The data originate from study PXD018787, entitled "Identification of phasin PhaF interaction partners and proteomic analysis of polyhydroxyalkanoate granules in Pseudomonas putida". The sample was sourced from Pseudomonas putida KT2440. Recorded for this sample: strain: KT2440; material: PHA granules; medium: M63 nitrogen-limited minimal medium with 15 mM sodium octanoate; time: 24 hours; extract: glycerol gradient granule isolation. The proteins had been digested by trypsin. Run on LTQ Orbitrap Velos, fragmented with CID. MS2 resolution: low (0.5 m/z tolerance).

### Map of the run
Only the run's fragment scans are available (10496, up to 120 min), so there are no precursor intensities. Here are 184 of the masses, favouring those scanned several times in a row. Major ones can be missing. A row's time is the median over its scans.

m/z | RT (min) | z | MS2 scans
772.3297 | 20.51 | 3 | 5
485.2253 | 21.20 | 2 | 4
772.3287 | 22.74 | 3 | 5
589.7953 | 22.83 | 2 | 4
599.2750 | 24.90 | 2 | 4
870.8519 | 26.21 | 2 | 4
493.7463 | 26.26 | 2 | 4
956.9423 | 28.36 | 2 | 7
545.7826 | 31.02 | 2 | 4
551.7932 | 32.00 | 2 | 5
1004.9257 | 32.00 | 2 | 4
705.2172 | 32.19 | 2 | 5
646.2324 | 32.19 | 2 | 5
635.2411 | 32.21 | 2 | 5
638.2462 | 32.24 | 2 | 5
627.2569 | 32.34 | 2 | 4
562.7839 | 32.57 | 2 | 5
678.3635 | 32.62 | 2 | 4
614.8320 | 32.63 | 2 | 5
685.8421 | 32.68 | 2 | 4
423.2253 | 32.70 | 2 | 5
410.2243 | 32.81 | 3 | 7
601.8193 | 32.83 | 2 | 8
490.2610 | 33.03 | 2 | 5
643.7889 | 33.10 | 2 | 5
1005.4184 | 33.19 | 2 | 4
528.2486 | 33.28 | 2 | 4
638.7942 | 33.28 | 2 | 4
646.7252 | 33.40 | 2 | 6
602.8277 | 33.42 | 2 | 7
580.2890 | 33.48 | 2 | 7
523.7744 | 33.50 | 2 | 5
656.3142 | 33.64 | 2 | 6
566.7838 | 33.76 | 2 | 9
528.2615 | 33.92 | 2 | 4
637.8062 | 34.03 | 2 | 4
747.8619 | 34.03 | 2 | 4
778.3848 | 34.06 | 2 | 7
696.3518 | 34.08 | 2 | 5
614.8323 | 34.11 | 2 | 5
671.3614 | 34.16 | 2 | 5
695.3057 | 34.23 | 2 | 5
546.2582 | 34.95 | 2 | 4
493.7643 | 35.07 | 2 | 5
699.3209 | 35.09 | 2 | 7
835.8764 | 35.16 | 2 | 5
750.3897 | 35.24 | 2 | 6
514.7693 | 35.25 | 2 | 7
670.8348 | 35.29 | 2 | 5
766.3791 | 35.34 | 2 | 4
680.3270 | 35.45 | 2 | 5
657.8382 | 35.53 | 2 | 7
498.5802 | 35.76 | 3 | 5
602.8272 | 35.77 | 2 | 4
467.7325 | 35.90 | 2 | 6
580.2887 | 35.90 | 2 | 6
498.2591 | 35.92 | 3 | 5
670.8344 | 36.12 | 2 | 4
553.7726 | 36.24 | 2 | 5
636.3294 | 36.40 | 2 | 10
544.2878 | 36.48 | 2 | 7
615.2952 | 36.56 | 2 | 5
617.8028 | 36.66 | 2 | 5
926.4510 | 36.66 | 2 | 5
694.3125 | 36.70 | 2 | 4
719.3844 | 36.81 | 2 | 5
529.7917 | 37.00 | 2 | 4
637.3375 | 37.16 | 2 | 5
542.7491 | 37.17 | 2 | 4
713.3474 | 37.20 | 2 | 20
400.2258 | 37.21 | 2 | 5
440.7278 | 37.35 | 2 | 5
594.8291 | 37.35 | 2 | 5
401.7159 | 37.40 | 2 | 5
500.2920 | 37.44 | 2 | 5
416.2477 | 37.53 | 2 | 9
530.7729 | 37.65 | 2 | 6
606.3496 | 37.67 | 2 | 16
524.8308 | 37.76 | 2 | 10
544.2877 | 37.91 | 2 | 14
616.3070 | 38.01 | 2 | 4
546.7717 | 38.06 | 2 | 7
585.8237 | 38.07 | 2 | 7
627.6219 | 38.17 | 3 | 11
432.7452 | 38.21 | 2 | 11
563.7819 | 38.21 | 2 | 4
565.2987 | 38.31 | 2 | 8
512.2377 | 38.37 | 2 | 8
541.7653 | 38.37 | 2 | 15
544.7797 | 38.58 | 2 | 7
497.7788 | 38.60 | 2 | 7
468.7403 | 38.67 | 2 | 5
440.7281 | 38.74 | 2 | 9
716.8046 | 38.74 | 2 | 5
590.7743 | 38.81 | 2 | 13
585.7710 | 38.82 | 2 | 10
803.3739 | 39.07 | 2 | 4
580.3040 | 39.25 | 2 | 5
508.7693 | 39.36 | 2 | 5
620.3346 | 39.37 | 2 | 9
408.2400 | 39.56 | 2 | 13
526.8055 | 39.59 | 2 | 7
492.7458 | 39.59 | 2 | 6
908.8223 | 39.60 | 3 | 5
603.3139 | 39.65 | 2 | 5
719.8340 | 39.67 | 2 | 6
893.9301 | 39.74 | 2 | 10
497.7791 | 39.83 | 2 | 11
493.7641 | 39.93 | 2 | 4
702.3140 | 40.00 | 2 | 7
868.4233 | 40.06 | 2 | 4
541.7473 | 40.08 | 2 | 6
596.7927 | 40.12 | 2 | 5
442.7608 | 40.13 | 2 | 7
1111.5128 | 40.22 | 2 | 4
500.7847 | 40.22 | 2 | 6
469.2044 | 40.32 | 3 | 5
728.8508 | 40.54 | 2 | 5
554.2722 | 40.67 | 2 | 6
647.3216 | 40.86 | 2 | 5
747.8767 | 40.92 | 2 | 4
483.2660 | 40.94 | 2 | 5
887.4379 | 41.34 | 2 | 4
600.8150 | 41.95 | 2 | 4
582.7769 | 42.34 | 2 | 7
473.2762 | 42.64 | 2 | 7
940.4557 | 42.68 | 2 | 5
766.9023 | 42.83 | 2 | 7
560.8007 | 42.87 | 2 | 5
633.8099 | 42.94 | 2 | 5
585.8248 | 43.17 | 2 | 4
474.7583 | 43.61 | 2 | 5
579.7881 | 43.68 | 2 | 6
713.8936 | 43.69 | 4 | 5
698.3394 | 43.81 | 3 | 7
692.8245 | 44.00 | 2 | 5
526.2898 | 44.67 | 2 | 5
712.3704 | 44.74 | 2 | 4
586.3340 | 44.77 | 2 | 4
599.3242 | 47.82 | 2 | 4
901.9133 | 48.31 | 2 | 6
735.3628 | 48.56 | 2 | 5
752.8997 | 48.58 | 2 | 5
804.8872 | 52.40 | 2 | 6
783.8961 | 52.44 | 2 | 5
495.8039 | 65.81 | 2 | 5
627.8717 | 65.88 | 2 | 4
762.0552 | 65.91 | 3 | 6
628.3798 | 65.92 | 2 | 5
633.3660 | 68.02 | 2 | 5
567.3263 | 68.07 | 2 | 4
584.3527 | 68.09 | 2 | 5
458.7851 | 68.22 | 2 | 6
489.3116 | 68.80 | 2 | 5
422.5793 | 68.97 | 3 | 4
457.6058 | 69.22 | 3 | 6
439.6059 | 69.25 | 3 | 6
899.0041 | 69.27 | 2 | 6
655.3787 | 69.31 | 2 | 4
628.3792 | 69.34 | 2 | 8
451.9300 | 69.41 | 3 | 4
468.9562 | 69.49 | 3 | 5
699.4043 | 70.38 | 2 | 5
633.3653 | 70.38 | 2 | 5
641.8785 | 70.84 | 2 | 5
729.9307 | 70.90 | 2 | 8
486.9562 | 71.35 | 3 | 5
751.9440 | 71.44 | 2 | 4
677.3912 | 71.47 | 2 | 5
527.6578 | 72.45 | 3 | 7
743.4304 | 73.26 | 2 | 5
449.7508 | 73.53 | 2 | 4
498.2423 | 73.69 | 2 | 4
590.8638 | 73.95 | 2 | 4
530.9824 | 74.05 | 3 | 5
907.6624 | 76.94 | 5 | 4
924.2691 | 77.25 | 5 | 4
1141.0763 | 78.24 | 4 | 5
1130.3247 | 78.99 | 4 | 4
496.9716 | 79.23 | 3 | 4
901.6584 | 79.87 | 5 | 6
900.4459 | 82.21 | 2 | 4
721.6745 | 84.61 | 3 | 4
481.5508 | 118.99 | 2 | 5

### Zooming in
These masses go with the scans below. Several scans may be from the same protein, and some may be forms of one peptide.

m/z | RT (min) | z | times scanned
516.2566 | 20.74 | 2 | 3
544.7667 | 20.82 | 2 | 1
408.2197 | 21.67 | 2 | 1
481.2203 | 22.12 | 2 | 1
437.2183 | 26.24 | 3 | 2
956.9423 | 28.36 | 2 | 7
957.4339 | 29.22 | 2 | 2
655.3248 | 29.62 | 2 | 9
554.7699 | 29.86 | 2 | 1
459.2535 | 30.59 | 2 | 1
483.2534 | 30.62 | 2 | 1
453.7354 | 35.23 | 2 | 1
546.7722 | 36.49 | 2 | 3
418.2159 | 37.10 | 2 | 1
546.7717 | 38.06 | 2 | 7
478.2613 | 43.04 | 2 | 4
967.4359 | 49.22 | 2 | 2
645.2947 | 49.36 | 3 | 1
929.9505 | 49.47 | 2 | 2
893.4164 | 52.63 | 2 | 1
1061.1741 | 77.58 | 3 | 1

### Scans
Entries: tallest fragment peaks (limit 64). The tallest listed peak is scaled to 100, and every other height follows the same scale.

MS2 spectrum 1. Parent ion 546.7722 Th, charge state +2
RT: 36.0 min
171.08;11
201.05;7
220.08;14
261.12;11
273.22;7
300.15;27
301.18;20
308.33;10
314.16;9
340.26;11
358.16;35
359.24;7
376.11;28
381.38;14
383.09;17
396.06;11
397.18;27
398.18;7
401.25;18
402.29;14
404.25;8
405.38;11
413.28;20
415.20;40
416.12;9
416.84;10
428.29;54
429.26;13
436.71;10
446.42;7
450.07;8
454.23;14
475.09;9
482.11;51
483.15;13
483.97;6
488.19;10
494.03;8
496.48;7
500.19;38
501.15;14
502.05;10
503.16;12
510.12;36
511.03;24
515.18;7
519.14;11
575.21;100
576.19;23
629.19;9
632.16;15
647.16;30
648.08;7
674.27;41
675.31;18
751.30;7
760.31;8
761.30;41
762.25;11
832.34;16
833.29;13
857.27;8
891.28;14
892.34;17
Proposed peptide: EMASVM(ox)PLAK - 99%
Peak annotations: 575.21: y5; 428.29: y4; 482.11: y9++; 674.27: y6; 761.30: y7; 500.19: b5-H2O; 647.16: b6-H2O; 576.19: y5 isotope; 675.31: y6 isotope; 832.34: y8; 501.15: b5-H2O isotope; 429.26: y4 isotope; 261.12: b2; 416.84: y8++; 314.16: y3-NH3 or b3-H2O; 857.27: b8-H2O; 648.08: b6-H2O isotope; 201.05: y2-NH3

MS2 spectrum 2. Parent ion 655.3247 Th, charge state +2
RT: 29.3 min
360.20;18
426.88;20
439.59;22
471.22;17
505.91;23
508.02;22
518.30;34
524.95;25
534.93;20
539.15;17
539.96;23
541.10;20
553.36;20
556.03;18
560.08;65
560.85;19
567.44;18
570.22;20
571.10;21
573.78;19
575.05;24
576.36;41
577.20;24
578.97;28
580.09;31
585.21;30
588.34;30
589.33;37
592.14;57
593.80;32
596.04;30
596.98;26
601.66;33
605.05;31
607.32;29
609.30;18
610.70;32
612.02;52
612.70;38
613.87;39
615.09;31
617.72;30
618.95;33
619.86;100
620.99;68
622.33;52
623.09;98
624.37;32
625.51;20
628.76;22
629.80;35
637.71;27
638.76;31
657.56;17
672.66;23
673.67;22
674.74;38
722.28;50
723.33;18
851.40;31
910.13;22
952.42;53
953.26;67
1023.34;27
Proposed peptide: TNAATEVGAHGGPK - 90%
Peak annotations: 952.42: y10; 722.28: y8; 851.40: y9; 605.05: y13++; 588.34: b6; 1023.34: y11; 571.10: b6-NH3; 570.22: b6-H2O; 723.33: y8 isotope

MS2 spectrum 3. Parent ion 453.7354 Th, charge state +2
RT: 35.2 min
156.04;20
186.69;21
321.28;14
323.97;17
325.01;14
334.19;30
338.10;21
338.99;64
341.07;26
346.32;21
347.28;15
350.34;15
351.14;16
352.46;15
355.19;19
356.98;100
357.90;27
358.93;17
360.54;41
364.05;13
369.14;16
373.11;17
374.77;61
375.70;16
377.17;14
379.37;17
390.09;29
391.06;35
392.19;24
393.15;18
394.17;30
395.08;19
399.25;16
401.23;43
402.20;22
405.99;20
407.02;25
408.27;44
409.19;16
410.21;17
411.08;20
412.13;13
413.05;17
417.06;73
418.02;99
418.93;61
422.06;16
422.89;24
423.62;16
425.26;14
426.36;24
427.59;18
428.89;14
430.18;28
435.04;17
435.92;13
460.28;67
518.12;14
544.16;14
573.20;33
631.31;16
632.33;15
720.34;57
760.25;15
Proposed peptide: ADFLNAQK - 99%
Peak annotations: 460.28: y4; 720.34: y6; 573.20: y5; 334.19: b3; 346.32: y3; 760.25: b7; 544.16: b5-NH3

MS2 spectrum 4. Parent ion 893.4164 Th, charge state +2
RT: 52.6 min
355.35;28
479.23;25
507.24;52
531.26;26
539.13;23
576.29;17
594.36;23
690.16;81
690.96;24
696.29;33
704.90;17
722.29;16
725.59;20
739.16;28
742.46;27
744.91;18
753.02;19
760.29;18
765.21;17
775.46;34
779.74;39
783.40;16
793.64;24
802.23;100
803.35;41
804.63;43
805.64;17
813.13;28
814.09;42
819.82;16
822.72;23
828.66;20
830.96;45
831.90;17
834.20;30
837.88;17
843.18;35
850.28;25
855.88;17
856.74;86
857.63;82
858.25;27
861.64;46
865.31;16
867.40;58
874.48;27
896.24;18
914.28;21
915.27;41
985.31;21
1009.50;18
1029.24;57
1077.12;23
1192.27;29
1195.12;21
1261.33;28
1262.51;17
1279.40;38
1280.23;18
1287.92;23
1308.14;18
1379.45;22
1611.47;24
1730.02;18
Proposed peptide: (pyro)-QAPQVSYDGPGTAADGLR - 99%
Peak annotations: 802.23: y16++; 690.16: y14++; 1029.24: y11; 507.24: b5; 1279.40: y13; 1192.27: y12; 1261.33: y13-H2O; 739.16: b7-H2O; 531.26: y5; 479.23: a5; 1611.47: b17; 594.36: b6; 914.28: y10; 896.24: y10-H2O; 1280.23: y13 isotope; 760.29: y8; 576.29: b6-H2O; 1262.51: y13-H2O isotope; 837.88: y17++

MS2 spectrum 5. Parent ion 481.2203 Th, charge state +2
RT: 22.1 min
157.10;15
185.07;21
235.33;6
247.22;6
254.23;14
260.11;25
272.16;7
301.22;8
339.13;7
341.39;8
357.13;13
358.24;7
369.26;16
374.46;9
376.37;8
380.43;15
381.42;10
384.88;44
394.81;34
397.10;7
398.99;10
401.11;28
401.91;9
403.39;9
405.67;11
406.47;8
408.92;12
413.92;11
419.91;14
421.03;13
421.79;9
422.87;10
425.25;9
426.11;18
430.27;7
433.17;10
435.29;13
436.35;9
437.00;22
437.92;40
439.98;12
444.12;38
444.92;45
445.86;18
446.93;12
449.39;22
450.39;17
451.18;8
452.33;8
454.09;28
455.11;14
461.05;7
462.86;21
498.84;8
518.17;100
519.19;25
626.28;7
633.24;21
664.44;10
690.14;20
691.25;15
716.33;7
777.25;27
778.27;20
Proposed peptide: SPSGDPVM(ox)R - 99%
Peak annotations: 518.17: y4; 437.92: y8++; 444.12: b5; 777.25: y7; 519.19: y4 isotope; 185.07: b2; 633.24: y5; 690.14: y6; 426.11: b5-H2O; 157.10: a2 or y1-H2O; 272.16: b3

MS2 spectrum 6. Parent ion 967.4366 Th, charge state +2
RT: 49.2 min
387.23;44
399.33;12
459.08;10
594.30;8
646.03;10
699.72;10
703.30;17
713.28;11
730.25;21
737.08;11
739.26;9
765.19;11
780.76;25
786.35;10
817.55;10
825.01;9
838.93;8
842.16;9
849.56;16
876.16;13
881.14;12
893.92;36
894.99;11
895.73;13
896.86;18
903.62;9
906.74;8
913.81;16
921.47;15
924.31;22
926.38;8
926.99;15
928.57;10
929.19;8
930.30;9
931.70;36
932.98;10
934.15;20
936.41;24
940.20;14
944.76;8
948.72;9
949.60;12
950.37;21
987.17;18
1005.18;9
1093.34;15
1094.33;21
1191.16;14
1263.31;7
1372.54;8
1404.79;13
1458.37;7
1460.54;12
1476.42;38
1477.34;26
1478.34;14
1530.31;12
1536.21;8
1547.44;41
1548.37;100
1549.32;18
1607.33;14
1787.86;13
Proposed peptide: NNVAGGTEVYAEEAAAPAAE - 90%
Peak annotations: 387.23: y4; 1547.44: b16; 1476.42: b15; 1477.34: b15 isotope; 987.17: b10-H2O; 1191.16: y12; 1460.54: y15-H2O; 825.01: b9-NH3; 842.16: b9; 1005.18: b10; 929.19: y10; 1458.37: b15-H2O

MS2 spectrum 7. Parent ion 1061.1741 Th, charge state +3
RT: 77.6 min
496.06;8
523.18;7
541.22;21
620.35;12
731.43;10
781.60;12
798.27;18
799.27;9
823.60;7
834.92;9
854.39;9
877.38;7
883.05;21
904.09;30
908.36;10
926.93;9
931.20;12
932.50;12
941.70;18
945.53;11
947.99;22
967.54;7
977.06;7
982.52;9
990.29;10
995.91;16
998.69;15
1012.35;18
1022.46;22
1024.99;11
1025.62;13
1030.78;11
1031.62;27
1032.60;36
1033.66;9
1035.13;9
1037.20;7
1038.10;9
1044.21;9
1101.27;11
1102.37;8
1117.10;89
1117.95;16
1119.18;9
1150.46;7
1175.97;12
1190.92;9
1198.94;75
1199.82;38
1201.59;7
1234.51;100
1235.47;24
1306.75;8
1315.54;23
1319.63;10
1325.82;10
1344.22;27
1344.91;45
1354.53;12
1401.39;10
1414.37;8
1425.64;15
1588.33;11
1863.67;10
Proposed peptide: DTDYGYAYGLQAGVIQDITDKASVELGYR - 99%
Peak annotations: 1234.51: y23++; 1117.10: y21++; 1198.94: y22++; 904.09: y16++; 1344.22: y25++; 1315.54: y24++; 1022.46: y9; 798.27: y14++; 1425.64: y26++; 932.50: y17++; 931.20: b8-H2O; 854.39: y15++; 1306.75: y24-H2O++; 823.60: y7

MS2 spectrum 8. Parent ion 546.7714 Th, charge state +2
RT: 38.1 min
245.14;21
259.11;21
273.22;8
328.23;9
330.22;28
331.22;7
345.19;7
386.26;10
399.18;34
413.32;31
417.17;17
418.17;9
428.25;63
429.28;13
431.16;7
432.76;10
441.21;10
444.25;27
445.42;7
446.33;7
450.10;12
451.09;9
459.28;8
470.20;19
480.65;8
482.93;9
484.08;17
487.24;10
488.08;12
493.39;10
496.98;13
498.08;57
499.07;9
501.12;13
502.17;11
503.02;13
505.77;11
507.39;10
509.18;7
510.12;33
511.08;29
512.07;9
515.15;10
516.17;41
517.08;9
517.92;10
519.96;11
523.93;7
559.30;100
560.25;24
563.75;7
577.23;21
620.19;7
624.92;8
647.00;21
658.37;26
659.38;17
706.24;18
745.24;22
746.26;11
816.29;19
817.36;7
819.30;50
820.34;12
Proposed peptide: EM(ox)ASVMPLAK - 99%
Peak annotations: 559.30: y5; 428.25: y4; 516.17: b5-H2O; 658.37: y6; 560.25: y5 isotope; 259.11: b2-H2O; 417.17: b4-H2O; 429.28: y4 isotope; 517.08: b5-H2O isotope; 331.22: y3

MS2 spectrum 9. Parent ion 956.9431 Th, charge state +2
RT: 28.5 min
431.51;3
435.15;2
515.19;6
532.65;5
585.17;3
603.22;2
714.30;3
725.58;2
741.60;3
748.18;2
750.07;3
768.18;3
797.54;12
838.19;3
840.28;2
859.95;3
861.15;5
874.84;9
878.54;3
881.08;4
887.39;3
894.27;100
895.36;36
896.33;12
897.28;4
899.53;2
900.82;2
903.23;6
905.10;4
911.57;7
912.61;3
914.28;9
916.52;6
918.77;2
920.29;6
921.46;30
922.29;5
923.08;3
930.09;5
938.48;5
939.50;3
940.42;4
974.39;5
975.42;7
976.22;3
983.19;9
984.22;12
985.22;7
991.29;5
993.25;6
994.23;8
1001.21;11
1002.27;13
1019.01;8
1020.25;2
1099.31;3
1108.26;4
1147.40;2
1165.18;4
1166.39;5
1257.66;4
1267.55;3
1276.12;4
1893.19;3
Proposed peptide: SETTNNTGDVPPPAQEQK - 90%
Peak annotations: 894.27: y8; 895.36: y8 isotope; 1002.27: b10-NH3; 797.54: y7; 1001.21: b10-H2O; 1019.01: b10; 975.42: y9-H2O; 993.25: y9; 903.23: b9-NH3; 920.29: b9; 991.29: a10; 1108.26: y10; 1099.31: b11-NH3; 585.17: y5-H2O; 976.22: y9-H2O isotope; 603.22: y5; 748.18: b7; 1147.40: y11-H2O

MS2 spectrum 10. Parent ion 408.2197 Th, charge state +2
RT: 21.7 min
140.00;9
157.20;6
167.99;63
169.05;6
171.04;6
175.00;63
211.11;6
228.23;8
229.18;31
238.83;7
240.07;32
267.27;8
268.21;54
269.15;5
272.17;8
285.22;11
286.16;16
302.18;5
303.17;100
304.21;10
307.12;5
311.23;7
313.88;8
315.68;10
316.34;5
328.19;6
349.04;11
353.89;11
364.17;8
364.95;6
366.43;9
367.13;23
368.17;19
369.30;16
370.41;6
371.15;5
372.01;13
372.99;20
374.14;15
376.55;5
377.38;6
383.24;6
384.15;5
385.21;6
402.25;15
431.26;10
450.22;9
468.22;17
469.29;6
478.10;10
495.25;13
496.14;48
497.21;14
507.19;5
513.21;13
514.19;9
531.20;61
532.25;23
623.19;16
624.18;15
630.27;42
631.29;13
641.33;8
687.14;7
Proposed peptide: QGVEVQR - 99%
Peak annotations: 303.17: y2; 175.00: y1; 167.99: b2-H2O; 531.20: y4; 496.14: b5-NH3; 630.27: y5; 532.25: y4 isotope; 623.19: b6-H2O; 402.25: y3; 497.21: b5-NH3 isotope; 513.21: b5; 495.25: b5-H2O; 631.29: y5 isotope; 315.68: y5++; 641.33: b6; 385.21: y3-NH3

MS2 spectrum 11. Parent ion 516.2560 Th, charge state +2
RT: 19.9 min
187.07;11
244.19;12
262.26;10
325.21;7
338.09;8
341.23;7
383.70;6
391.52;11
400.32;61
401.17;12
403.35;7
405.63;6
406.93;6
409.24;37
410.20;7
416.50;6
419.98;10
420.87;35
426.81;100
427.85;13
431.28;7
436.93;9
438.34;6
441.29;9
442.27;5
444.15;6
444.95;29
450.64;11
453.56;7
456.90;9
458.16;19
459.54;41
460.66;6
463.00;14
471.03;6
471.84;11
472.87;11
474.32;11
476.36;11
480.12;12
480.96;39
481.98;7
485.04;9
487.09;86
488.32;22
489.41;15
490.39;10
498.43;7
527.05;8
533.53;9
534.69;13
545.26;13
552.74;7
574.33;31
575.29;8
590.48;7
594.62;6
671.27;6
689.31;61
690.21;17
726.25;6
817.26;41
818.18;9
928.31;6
Proposed peptide: LTQDSPGASR - 99%
Peak annotations: 487.09: y5; 689.31: y7; 817.26: y8; 459.54: y9++; 409.24: y8++; 574.33: y6; 458.16: b4; 690.21: y7 isotope; 545.26: b5; 244.19: y5++ or y2-H2O; 187.07: a2; 262.26: y2; 441.29: b4-NH3; 818.18: y8 isotope; 575.29: y6 isotope; 325.21: b3-H2O

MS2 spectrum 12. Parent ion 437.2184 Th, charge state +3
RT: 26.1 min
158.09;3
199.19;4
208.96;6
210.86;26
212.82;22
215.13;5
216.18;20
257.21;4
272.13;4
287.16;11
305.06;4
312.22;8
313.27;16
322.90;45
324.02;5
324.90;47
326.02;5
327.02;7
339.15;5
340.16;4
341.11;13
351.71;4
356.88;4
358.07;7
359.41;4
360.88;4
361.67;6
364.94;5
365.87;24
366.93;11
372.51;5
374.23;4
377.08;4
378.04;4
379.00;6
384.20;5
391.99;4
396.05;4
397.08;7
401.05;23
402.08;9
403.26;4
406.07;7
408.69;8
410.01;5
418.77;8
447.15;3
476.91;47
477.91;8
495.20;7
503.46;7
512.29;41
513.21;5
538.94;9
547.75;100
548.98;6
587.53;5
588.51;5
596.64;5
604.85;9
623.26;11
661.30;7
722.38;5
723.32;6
Proposed peptide: TNAATEVGAHGGPK - 99%
Peak annotations: 547.75: y12++; 476.91: y10++ or b10++; 512.29: y11++; 365.87: y12+++; 216.18: b2; 341.11: b4-NH3 or y4-NH3; 623.26: y7; 287.16: b3; 538.94: y12-H2O++; 604.85: y13++; 495.20: y5; 722.38: y8

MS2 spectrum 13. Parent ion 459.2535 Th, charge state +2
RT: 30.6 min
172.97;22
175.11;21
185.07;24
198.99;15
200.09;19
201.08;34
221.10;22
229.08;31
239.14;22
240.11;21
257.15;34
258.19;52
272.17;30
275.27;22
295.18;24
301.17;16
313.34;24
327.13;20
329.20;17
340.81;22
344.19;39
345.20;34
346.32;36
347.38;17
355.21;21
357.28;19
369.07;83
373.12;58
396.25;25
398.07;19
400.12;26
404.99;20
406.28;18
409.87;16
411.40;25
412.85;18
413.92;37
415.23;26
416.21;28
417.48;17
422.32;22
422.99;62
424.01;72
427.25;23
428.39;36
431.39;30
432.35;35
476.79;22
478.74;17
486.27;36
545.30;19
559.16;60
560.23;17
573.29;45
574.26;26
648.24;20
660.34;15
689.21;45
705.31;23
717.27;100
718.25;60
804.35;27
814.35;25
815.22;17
Proposed peptide: LSGSSLTPR - 99%
Peak annotations: 717.27: y7; 718.25: y7 isotope; 373.12: y3; 258.19: b3; 573.29: y5; 486.27: y4; 201.08: b2; 272.17: y2; 804.35: y8; 355.21: y3-H2O; 175.11: y1; 327.13: b4-H2O; 545.30: b6; 660.34: y6

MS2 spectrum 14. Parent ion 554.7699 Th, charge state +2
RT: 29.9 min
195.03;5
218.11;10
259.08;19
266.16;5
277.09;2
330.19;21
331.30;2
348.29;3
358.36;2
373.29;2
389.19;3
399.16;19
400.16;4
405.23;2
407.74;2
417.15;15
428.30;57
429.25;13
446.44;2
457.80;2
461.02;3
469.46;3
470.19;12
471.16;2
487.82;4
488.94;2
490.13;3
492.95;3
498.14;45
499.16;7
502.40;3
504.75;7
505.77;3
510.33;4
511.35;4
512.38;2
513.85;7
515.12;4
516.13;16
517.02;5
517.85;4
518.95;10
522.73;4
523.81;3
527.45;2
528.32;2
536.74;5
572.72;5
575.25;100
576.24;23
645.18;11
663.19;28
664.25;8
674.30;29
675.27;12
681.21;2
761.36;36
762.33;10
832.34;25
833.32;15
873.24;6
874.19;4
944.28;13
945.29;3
Relative to scan 1, this peptide measures about 16.00 Da heavier. The peaks in common include that scan's y4, y5, y6, y7 and y8. Shifted by that mass: scan 1's b2 to 277.09.
Proposed peptide: EM(ox)ASVM(ox)PLAK - 99%
Peak annotations: 575.25: y5; 428.30: y4; 761.36: y7; 674.30: y6; 663.19: b6-H2O; 832.34: y8; 576.24: y5 isotope; 330.19: b3-H2O; 259.08: b2-H2O; 516.13: b5-H2O; 833.32: y8 isotope; 417.15: b4-H2O or y8++; 944.28: b9-H2O; 429.25: y4 isotope; 675.27: y6 isotope; 762.33: y7 isotope; 218.11: y2; 664.25: b6-H2O isotope; 873.24: b8-H2O; 517.02: b5-H2O isotope; 874.19: b8-H2O isotope; 945.29: b9-H2O isotope; 277.09: b2; 681.21: b6

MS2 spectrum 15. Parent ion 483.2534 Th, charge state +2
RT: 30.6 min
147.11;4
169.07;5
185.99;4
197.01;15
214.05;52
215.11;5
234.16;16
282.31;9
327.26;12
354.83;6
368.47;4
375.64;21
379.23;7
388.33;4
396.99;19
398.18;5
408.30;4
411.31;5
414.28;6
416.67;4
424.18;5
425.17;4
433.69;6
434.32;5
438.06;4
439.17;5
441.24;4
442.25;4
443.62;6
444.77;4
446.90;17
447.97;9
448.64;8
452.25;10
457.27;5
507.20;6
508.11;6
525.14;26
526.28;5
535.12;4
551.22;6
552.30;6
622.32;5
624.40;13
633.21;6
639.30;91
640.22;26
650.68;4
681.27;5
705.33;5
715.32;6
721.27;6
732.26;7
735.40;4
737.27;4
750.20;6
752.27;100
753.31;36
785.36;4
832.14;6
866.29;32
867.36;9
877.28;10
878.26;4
Proposed peptide: VNINQYSK - 99%
Peak annotations: 752.27: y6; 639.30: y5; 214.05: b2; 753.31: y6 isotope; 866.29: y7; 525.14: y4; 640.22: y5 isotope; 396.99: y3; 234.16: y2; 197.01: b2-NH3; 327.26: b3; 867.36: y7 isotope; 732.26: b6; 715.32: b6-NH3; 507.20: y4-H2O; 551.22: b5-H2O; 424.18: b4-NH3; 526.28: y4 isotope; 398.18: y3 isotope; 185.99: a2; 147.11: y1; 441.24: b4

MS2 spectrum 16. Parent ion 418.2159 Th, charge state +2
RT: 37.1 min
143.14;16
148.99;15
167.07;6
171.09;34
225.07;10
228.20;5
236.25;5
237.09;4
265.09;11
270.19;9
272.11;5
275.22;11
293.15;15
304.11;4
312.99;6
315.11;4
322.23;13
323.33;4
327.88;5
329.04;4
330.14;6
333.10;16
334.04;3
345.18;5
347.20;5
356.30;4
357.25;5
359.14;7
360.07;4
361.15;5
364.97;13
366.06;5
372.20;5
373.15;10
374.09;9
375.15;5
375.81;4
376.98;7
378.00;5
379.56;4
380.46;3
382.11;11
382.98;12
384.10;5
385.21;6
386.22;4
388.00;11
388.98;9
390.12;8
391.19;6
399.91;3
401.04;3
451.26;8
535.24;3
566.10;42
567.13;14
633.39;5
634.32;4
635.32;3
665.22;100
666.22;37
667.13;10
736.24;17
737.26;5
Proposed peptide: VAVDEFR - 99%
Peak annotations: 665.22: y5; 566.10: y4; 666.22: y5 isotope; 171.09: b2; 736.24: y6; 333.10: y5++; 143.14: a2; 567.13: y4 isotope; 322.23: y2; 270.19: b3; 451.26: y3; 385.21: b4; 737.26: y6 isotope; 304.11: y2-H2O

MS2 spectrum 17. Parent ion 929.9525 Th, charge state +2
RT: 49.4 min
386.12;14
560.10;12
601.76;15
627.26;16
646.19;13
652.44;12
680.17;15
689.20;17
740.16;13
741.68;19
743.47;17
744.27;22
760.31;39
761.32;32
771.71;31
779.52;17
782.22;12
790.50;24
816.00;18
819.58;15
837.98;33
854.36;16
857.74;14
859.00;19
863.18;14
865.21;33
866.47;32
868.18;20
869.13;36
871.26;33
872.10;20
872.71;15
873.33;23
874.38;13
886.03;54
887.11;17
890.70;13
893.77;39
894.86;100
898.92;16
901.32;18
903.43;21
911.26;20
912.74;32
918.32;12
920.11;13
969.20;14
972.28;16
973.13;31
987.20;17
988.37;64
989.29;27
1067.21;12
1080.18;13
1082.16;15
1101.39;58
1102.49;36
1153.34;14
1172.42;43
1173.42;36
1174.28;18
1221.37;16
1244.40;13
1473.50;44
Proposed peptide: ISADNDAALDLAESSPAAK - 99%
Peak annotations: 988.37: y10; 1101.39: y11; 1473.50: b15; 1172.42: y12; 760.31: y8; 1102.49: y11 isotope; 1173.42: y12 isotope; 871.26: b9; 989.29: y10 isotope; 873.33: y9; 872.10: b9 isotope; 689.20: y7; 1153.34: b12-NH3; 969.20: b10-NH3; 386.12: y4; 740.16: b8-H2O; 874.38: y9 isotope; 560.10: y6

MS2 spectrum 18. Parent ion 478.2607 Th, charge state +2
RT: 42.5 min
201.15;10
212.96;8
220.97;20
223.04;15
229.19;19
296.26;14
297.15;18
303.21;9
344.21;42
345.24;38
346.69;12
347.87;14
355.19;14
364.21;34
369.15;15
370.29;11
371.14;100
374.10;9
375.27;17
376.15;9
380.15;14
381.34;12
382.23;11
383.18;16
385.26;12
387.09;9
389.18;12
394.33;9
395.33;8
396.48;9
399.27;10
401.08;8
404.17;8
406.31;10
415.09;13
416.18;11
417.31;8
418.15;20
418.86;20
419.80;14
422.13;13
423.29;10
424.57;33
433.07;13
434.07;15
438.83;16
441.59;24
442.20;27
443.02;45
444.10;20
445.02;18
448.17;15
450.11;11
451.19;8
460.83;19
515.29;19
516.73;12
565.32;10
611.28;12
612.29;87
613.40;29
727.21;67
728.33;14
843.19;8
Proposed peptide: LDDPGIGLR - 98%
Peak annotations: 612.29: y6; 727.21: y7; 344.21: b3; 364.21: y7++; 613.40: y6 isotope; 229.19: b2; 515.29: y5; 728.33: y7 isotope; 611.28: b6; 201.15: a2

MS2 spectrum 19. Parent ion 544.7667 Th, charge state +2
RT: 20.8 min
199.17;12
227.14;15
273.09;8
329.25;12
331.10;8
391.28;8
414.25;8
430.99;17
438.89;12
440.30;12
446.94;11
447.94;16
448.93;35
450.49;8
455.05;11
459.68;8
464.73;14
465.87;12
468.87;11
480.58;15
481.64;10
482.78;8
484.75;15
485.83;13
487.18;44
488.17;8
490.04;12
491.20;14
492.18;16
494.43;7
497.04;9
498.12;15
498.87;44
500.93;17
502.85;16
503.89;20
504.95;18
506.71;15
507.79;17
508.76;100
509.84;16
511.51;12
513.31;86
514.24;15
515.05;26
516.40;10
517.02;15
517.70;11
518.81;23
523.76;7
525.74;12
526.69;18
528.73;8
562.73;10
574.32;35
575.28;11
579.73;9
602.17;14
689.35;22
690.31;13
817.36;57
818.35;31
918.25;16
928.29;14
Relative to scan 11, the neutral mass is about 57.02 Da heavier. Recurring here: scan 11's y5, y6, y7, y8 and y9++. Moved by the same mass: scan 11's b4 to 515.05, b5 to 602.17.
Proposed peptide: (cam)-LTQDSPGASR - 80%
Peak annotations: 817.36: y8; 487.18: y5; 574.32: y6; 818.35: y8 isotope; 515.05: b4; 689.35: y7; 918.25: y9; 498.12: b4-NH3; 602.17: b5; 575.28: y6 isotope; 497.04: b4-H2O; 488.17: y5 isotope; 459.68: y9++

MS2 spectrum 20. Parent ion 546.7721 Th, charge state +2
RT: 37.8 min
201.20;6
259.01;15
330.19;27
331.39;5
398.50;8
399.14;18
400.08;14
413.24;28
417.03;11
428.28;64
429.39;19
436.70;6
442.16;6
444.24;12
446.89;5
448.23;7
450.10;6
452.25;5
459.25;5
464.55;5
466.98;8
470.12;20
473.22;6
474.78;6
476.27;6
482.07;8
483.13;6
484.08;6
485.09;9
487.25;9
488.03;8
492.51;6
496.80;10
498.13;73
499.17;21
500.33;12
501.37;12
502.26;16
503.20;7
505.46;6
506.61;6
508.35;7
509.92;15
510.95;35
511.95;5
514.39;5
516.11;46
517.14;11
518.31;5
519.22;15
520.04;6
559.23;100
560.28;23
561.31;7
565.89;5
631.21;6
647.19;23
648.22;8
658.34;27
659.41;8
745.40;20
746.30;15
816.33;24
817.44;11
The same precursor as scan 8 and at about the same time. Recurring here: scan 8's y4, y5 and y6.
Proposed peptide: EM(ox)ASVMPLAK - 99%
Peak annotations: 559.23: y5; 428.28: y4; 516.11: b5-H2O; 330.19: b3-H2O or y6++; 658.34: y6; 816.33: y8; 560.28: y5 isotope; 647.19: b6-H2O; 745.40: y7; 429.39: y4 isotope; 259.01: b2-H2O; 417.03: b4-H2O; 817.44: y8 isotope; 517.14: b5-H2O isotope; 659.41: y6 isotope; 648.22: b6-H2O isotope

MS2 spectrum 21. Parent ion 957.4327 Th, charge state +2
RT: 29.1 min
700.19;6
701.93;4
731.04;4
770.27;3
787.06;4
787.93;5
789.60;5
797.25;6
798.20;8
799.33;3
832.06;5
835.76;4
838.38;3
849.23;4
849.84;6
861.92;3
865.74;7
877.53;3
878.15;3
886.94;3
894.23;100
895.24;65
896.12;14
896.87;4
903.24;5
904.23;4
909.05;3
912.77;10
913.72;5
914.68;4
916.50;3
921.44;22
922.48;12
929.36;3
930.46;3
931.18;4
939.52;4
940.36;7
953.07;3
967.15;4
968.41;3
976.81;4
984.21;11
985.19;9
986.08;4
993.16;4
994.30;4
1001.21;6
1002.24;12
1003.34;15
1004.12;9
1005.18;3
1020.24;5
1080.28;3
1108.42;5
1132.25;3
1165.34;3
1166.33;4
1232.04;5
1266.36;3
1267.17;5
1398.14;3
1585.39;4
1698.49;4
Relative to scan 9, the neutral mass is about 0.98 Da heavier. The peaks in common include that scan's y7, y8 and y10.
Proposed peptide: SETTN(deam)NTGDVPPPAQEQK - 50% or SETTNN(deam)TGDVPPPAQEQK - 40%
Too few site-determining ions to place the modification firmly.
Peak annotations (best match): 894.23: y8; 895.24: y8 isotope; 1003.34: b10-NH3; 1002.24: b10-H2O; 700.19: y6; 797.25: y7; 903.24: b9-H2O; 1108.42: y10; 1020.24: b10; 849.23: y16++

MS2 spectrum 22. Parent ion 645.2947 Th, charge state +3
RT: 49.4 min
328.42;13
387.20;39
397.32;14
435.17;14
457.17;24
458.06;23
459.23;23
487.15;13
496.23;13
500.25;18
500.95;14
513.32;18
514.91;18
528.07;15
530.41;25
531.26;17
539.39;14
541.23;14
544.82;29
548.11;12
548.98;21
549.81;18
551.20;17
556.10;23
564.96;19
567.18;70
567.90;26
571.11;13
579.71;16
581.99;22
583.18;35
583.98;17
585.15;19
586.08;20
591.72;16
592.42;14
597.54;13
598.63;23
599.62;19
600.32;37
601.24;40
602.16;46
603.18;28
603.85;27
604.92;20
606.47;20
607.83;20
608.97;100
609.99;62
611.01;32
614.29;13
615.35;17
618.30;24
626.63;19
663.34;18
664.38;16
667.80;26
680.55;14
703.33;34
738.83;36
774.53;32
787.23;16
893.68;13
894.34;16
Proposed peptide: NNVAGGTEVYAEEAAAPAAE - 90%
Peak annotations: 387.20: y4; 600.32: y7; 738.83: b15++; 703.33: b14++; 774.53: b16++; 667.80: b13++; 513.32: b6; 496.23: b6-NH3; 614.29: b7

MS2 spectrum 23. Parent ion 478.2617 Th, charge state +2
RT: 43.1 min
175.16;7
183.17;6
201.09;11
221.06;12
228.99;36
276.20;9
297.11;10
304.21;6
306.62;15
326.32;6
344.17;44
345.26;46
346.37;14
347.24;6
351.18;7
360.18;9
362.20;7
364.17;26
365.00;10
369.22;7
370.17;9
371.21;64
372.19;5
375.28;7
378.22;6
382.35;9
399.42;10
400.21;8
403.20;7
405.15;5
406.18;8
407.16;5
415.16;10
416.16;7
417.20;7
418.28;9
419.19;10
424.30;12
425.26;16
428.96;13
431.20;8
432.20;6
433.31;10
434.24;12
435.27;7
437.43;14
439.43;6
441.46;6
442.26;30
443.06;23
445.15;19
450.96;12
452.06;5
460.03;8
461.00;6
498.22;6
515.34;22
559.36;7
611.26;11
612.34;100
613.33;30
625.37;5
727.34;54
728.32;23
Same precursor as scan 18. Recurring here: that scan's b2, b3, b6, y5, y6, y7 and y7++.
Proposed peptide: LDDPGIGLR - 99%
Peak annotations: 612.34: y6; 727.34: y7; 345.26: y3; 344.17: b3; 228.99: b2; 613.33: y6 isotope; 364.17: y7++; 728.32: y7 isotope; 515.34: y5; 306.62: y6++; 201.09: a2; 611.26: b6; 175.16: y1

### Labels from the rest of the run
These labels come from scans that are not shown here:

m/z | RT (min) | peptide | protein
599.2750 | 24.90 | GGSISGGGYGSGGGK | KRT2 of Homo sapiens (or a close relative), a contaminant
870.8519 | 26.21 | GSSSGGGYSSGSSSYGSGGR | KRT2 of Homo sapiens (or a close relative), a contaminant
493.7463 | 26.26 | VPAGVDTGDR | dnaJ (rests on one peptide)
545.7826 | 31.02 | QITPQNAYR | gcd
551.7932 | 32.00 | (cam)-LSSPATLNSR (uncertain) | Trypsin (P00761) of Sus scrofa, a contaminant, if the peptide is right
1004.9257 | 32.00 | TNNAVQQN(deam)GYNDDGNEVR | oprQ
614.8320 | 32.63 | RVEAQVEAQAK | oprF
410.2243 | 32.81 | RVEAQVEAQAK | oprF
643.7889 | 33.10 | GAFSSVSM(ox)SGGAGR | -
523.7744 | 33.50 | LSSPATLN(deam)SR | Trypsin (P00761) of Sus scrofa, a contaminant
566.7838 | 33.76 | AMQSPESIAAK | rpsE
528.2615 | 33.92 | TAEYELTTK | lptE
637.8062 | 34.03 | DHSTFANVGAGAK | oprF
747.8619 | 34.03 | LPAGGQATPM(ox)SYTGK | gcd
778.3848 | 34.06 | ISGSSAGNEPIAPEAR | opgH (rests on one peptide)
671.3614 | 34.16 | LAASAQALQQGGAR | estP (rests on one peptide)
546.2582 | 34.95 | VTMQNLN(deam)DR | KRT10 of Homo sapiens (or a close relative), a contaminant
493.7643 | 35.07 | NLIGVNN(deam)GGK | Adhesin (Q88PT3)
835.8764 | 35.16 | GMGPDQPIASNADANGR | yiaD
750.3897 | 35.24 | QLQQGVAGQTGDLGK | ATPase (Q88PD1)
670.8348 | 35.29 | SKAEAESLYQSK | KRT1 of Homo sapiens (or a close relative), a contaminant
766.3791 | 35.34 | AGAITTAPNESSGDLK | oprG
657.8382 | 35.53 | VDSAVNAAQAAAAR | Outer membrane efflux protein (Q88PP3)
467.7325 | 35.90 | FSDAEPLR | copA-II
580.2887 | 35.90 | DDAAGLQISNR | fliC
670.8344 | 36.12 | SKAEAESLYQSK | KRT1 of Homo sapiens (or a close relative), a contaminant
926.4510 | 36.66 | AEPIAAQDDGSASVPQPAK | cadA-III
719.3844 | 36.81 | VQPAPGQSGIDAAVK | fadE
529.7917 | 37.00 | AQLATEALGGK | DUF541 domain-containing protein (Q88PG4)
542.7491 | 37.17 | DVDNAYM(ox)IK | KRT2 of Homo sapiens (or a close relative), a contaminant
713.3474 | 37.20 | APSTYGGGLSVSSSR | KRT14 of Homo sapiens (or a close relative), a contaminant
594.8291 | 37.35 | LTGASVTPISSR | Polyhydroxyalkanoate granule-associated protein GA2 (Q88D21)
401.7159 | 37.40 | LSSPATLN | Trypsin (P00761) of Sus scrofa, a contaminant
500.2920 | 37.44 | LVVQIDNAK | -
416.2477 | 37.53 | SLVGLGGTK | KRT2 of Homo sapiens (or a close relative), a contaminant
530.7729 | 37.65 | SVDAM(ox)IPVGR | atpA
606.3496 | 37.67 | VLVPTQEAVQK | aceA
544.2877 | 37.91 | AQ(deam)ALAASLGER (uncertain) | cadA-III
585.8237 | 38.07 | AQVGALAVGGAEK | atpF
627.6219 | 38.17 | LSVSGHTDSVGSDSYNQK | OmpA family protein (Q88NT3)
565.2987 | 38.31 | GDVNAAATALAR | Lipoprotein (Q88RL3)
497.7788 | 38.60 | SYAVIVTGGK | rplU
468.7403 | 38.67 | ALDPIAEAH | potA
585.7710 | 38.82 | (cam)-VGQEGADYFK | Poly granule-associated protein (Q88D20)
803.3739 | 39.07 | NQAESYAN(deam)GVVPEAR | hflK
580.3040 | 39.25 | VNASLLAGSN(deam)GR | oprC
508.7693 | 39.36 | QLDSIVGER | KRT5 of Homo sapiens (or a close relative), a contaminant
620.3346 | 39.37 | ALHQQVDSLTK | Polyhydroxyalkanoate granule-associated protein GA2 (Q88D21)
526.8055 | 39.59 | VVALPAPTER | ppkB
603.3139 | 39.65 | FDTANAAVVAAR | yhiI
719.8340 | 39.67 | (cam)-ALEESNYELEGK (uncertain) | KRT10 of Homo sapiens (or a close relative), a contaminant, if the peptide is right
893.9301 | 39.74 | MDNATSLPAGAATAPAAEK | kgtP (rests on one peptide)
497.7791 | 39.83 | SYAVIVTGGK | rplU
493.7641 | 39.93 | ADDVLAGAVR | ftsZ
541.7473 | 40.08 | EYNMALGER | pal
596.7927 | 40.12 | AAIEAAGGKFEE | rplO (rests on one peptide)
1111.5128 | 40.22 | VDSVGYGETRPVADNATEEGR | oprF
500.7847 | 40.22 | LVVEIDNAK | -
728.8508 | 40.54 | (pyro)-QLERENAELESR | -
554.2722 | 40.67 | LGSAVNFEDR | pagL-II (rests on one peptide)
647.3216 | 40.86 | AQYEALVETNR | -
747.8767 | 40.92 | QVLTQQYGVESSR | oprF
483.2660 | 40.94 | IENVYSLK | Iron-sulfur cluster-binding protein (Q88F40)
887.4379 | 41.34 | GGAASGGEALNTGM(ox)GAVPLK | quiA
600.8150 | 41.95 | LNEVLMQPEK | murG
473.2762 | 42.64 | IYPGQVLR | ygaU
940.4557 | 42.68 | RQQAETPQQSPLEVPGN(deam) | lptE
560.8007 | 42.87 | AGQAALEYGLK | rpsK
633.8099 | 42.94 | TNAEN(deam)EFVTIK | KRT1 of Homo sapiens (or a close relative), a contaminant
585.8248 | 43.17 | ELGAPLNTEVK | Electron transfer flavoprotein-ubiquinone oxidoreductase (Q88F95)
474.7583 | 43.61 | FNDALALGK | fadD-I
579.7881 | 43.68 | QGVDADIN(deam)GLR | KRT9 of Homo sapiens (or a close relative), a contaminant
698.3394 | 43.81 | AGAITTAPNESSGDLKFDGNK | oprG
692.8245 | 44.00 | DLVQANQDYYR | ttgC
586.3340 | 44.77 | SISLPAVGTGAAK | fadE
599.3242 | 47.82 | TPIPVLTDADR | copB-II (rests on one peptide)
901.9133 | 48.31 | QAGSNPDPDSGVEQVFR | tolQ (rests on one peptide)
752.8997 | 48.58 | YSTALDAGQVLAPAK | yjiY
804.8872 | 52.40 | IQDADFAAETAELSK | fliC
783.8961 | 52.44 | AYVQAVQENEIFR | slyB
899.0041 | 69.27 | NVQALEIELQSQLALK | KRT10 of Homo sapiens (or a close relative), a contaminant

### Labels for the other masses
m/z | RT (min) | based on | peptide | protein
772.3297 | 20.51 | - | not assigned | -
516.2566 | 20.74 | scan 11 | LTQDSPGASR | oprH
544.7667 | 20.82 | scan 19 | (cam)-LTQDSPGASR (uncertain) | oprH, if the peptide is right
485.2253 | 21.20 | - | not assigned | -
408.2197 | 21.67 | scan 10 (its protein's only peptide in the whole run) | QGVEVQR | Glycosyl transferase, group 1 family protein (Q88I62) (rests on one peptide)
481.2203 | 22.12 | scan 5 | SPSGDPVM(ox)R | DUF3313 domain-containing protein (Q88I56)
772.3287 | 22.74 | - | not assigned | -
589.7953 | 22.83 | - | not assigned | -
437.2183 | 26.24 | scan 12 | TNAATEVGAHGGPK | oprH
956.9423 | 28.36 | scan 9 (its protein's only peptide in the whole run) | SETTNNTGDVPPPAQEQK | secG (rests on one peptide)
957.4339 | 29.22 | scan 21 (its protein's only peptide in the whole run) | SETTN(deam)NTGDVPPPAQEQK (site uncertain) | secG (rests on one peptide)
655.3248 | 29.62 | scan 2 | TNAATEVGAHGGPK | oprH
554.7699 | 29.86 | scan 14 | EM(ox)ASVM(ox)PLAK | DUF3313 domain-containing protein (Q88I56)
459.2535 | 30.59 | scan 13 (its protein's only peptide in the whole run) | LSGSSLTPR | TonB-dependent receptor (Q88FC7) (rests on one peptide)
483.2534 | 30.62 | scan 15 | VNINQYSK | DUF3313 domain-containing protein (Q88I56)
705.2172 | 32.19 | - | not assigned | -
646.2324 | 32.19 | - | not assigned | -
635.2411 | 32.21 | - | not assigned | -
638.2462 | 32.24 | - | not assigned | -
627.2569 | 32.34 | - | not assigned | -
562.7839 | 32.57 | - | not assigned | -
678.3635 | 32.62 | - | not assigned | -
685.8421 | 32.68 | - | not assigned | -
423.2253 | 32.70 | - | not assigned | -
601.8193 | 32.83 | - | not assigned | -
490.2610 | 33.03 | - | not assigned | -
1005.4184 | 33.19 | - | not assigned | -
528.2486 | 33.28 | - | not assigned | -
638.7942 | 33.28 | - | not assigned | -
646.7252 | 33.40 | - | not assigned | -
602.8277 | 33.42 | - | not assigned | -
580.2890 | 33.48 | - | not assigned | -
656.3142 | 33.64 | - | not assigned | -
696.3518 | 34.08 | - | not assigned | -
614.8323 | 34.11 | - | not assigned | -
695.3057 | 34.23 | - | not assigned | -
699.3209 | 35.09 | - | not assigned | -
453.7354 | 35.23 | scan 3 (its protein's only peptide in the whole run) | ADFLNAQK | Imelysin-like domain-containing protein (Q88PE1) (rests on one peptide)
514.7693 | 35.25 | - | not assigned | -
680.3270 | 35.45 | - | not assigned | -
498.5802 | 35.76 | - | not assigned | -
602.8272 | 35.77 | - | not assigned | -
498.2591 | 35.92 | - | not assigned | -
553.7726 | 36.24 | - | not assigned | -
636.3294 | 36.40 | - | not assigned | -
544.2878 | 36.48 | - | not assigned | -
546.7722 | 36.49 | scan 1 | EMASVM(ox)PLAK | DUF3313 domain-containing protein (Q88I56)
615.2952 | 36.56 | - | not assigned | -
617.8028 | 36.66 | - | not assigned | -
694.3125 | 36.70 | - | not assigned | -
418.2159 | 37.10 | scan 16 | VAVDEFR | copA-II
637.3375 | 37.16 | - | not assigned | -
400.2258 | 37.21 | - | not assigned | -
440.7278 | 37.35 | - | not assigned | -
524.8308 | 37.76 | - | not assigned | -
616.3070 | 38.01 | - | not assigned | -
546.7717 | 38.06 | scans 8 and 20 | EM(ox)ASVMPLAK | DUF3313 domain-containing protein (Q88I56)
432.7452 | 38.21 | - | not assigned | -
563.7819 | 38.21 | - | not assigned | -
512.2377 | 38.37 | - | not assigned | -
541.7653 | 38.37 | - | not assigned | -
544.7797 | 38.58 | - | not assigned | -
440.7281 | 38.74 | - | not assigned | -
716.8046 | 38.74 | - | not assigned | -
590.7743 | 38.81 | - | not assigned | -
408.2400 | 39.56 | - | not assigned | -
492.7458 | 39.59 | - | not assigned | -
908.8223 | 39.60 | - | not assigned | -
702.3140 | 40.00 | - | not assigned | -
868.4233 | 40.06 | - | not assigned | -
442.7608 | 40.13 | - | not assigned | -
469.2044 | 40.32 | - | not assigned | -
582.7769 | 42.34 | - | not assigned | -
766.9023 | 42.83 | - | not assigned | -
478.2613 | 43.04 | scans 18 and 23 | LDDPGIGLR | copA-II
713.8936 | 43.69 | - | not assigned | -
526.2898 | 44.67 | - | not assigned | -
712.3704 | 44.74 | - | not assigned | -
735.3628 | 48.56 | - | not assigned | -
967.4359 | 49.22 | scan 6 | NNVAGGTEVYAEEAAAPAAE | rpsB
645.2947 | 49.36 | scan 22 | NNVAGGTEVYAEEAAAPAAE | rpsB
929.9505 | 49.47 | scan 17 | ISADNDAALDLAESSPAAK | mqo1
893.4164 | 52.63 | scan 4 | (pyro)-QAPQVSYDGPGTAADGLR | DUF1329 domain-containing protein (Q88PT2)
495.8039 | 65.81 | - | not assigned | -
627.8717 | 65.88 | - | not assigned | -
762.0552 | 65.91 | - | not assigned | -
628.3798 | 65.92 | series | probably a PEG-type polymer or detergent, in a series 44.026 Da apart in neutral mass | -
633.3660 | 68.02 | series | probably a PEG-type polymer or detergent, in a series 44.026 Da apart in neutral mass | -
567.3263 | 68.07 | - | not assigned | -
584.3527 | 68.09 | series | probably a PEG-type polymer or detergent, in a series 44.026 Da apart in neutral mass | -
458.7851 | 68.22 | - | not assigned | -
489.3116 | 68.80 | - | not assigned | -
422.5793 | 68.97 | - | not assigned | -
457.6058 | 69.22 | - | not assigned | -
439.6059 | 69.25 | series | probably a PEG-type polymer or detergent, in a series 44.026 Da apart in neutral mass | -
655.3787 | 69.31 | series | probably a PEG-type polymer or detergent, in a series 44.026 Da apart in neutral mass | -
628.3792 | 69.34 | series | probably a PEG-type polymer or detergent, in a series 44.026 Da apart in neutral mass | -
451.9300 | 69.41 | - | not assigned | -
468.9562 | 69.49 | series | probably a PEG-type polymer or detergent, in a series 44.026 Da apart in neutral mass | -
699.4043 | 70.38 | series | probably a PEG-type polymer or detergent, in a series 44.026 Da apart in neutral mass | -
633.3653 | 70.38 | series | probably a PEG-type polymer or detergent, in a series 44.026 Da apart in neutral mass | -
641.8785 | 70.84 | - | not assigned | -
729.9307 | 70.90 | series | probably a PEG-type polymer or detergent, in a series 44.026 Da apart in neutral mass | -
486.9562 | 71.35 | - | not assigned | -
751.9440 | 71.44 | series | probably a PEG-type polymer or detergent, in a series 44.026 Da apart in neutral mass | -
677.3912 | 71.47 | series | probably a PEG-type polymer or detergent, in a series 44.026 Da apart in neutral mass | -
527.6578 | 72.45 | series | probably a PEG-type polymer or detergent, in a series 44.026 Da apart in neutral mass | -
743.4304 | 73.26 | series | probably a PEG-type polymer or detergent, in a series 44.026 Da apart in neutral mass | -
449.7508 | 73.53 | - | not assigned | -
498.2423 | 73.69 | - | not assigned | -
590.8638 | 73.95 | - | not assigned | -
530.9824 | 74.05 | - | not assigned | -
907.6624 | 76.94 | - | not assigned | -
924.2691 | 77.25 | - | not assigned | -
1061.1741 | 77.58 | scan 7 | DTDYGYAYGLQAGVIQDITDKASVELGYR | oprH
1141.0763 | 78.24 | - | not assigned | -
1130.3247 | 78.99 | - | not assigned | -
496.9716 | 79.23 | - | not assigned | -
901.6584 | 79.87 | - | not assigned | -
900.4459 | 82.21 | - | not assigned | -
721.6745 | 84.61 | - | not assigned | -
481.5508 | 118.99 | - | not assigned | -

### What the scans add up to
- Scans 1, 5, 8, 14, 15 and 20: 3 peptides of DUF3313 domain-containing protein (PP_3145, Q88I56). These scans cover residues 93-101, 107-114 and 151-160 of its 273 residues.
- Scans 2, 7, 11 and 12: 3 peptides of Outer membrane protein H1 (oprH, Q88NM2). These scans cover residues 126-164 and 168-181 of its 201 residues. Scan 19 may belong here too.
- Scans 16, 18 and 23: 2 peptides of Copper resistance protein A (copA-II, Q88C03). These scans cover residues 304-310 and 520-528 of its 669 residues.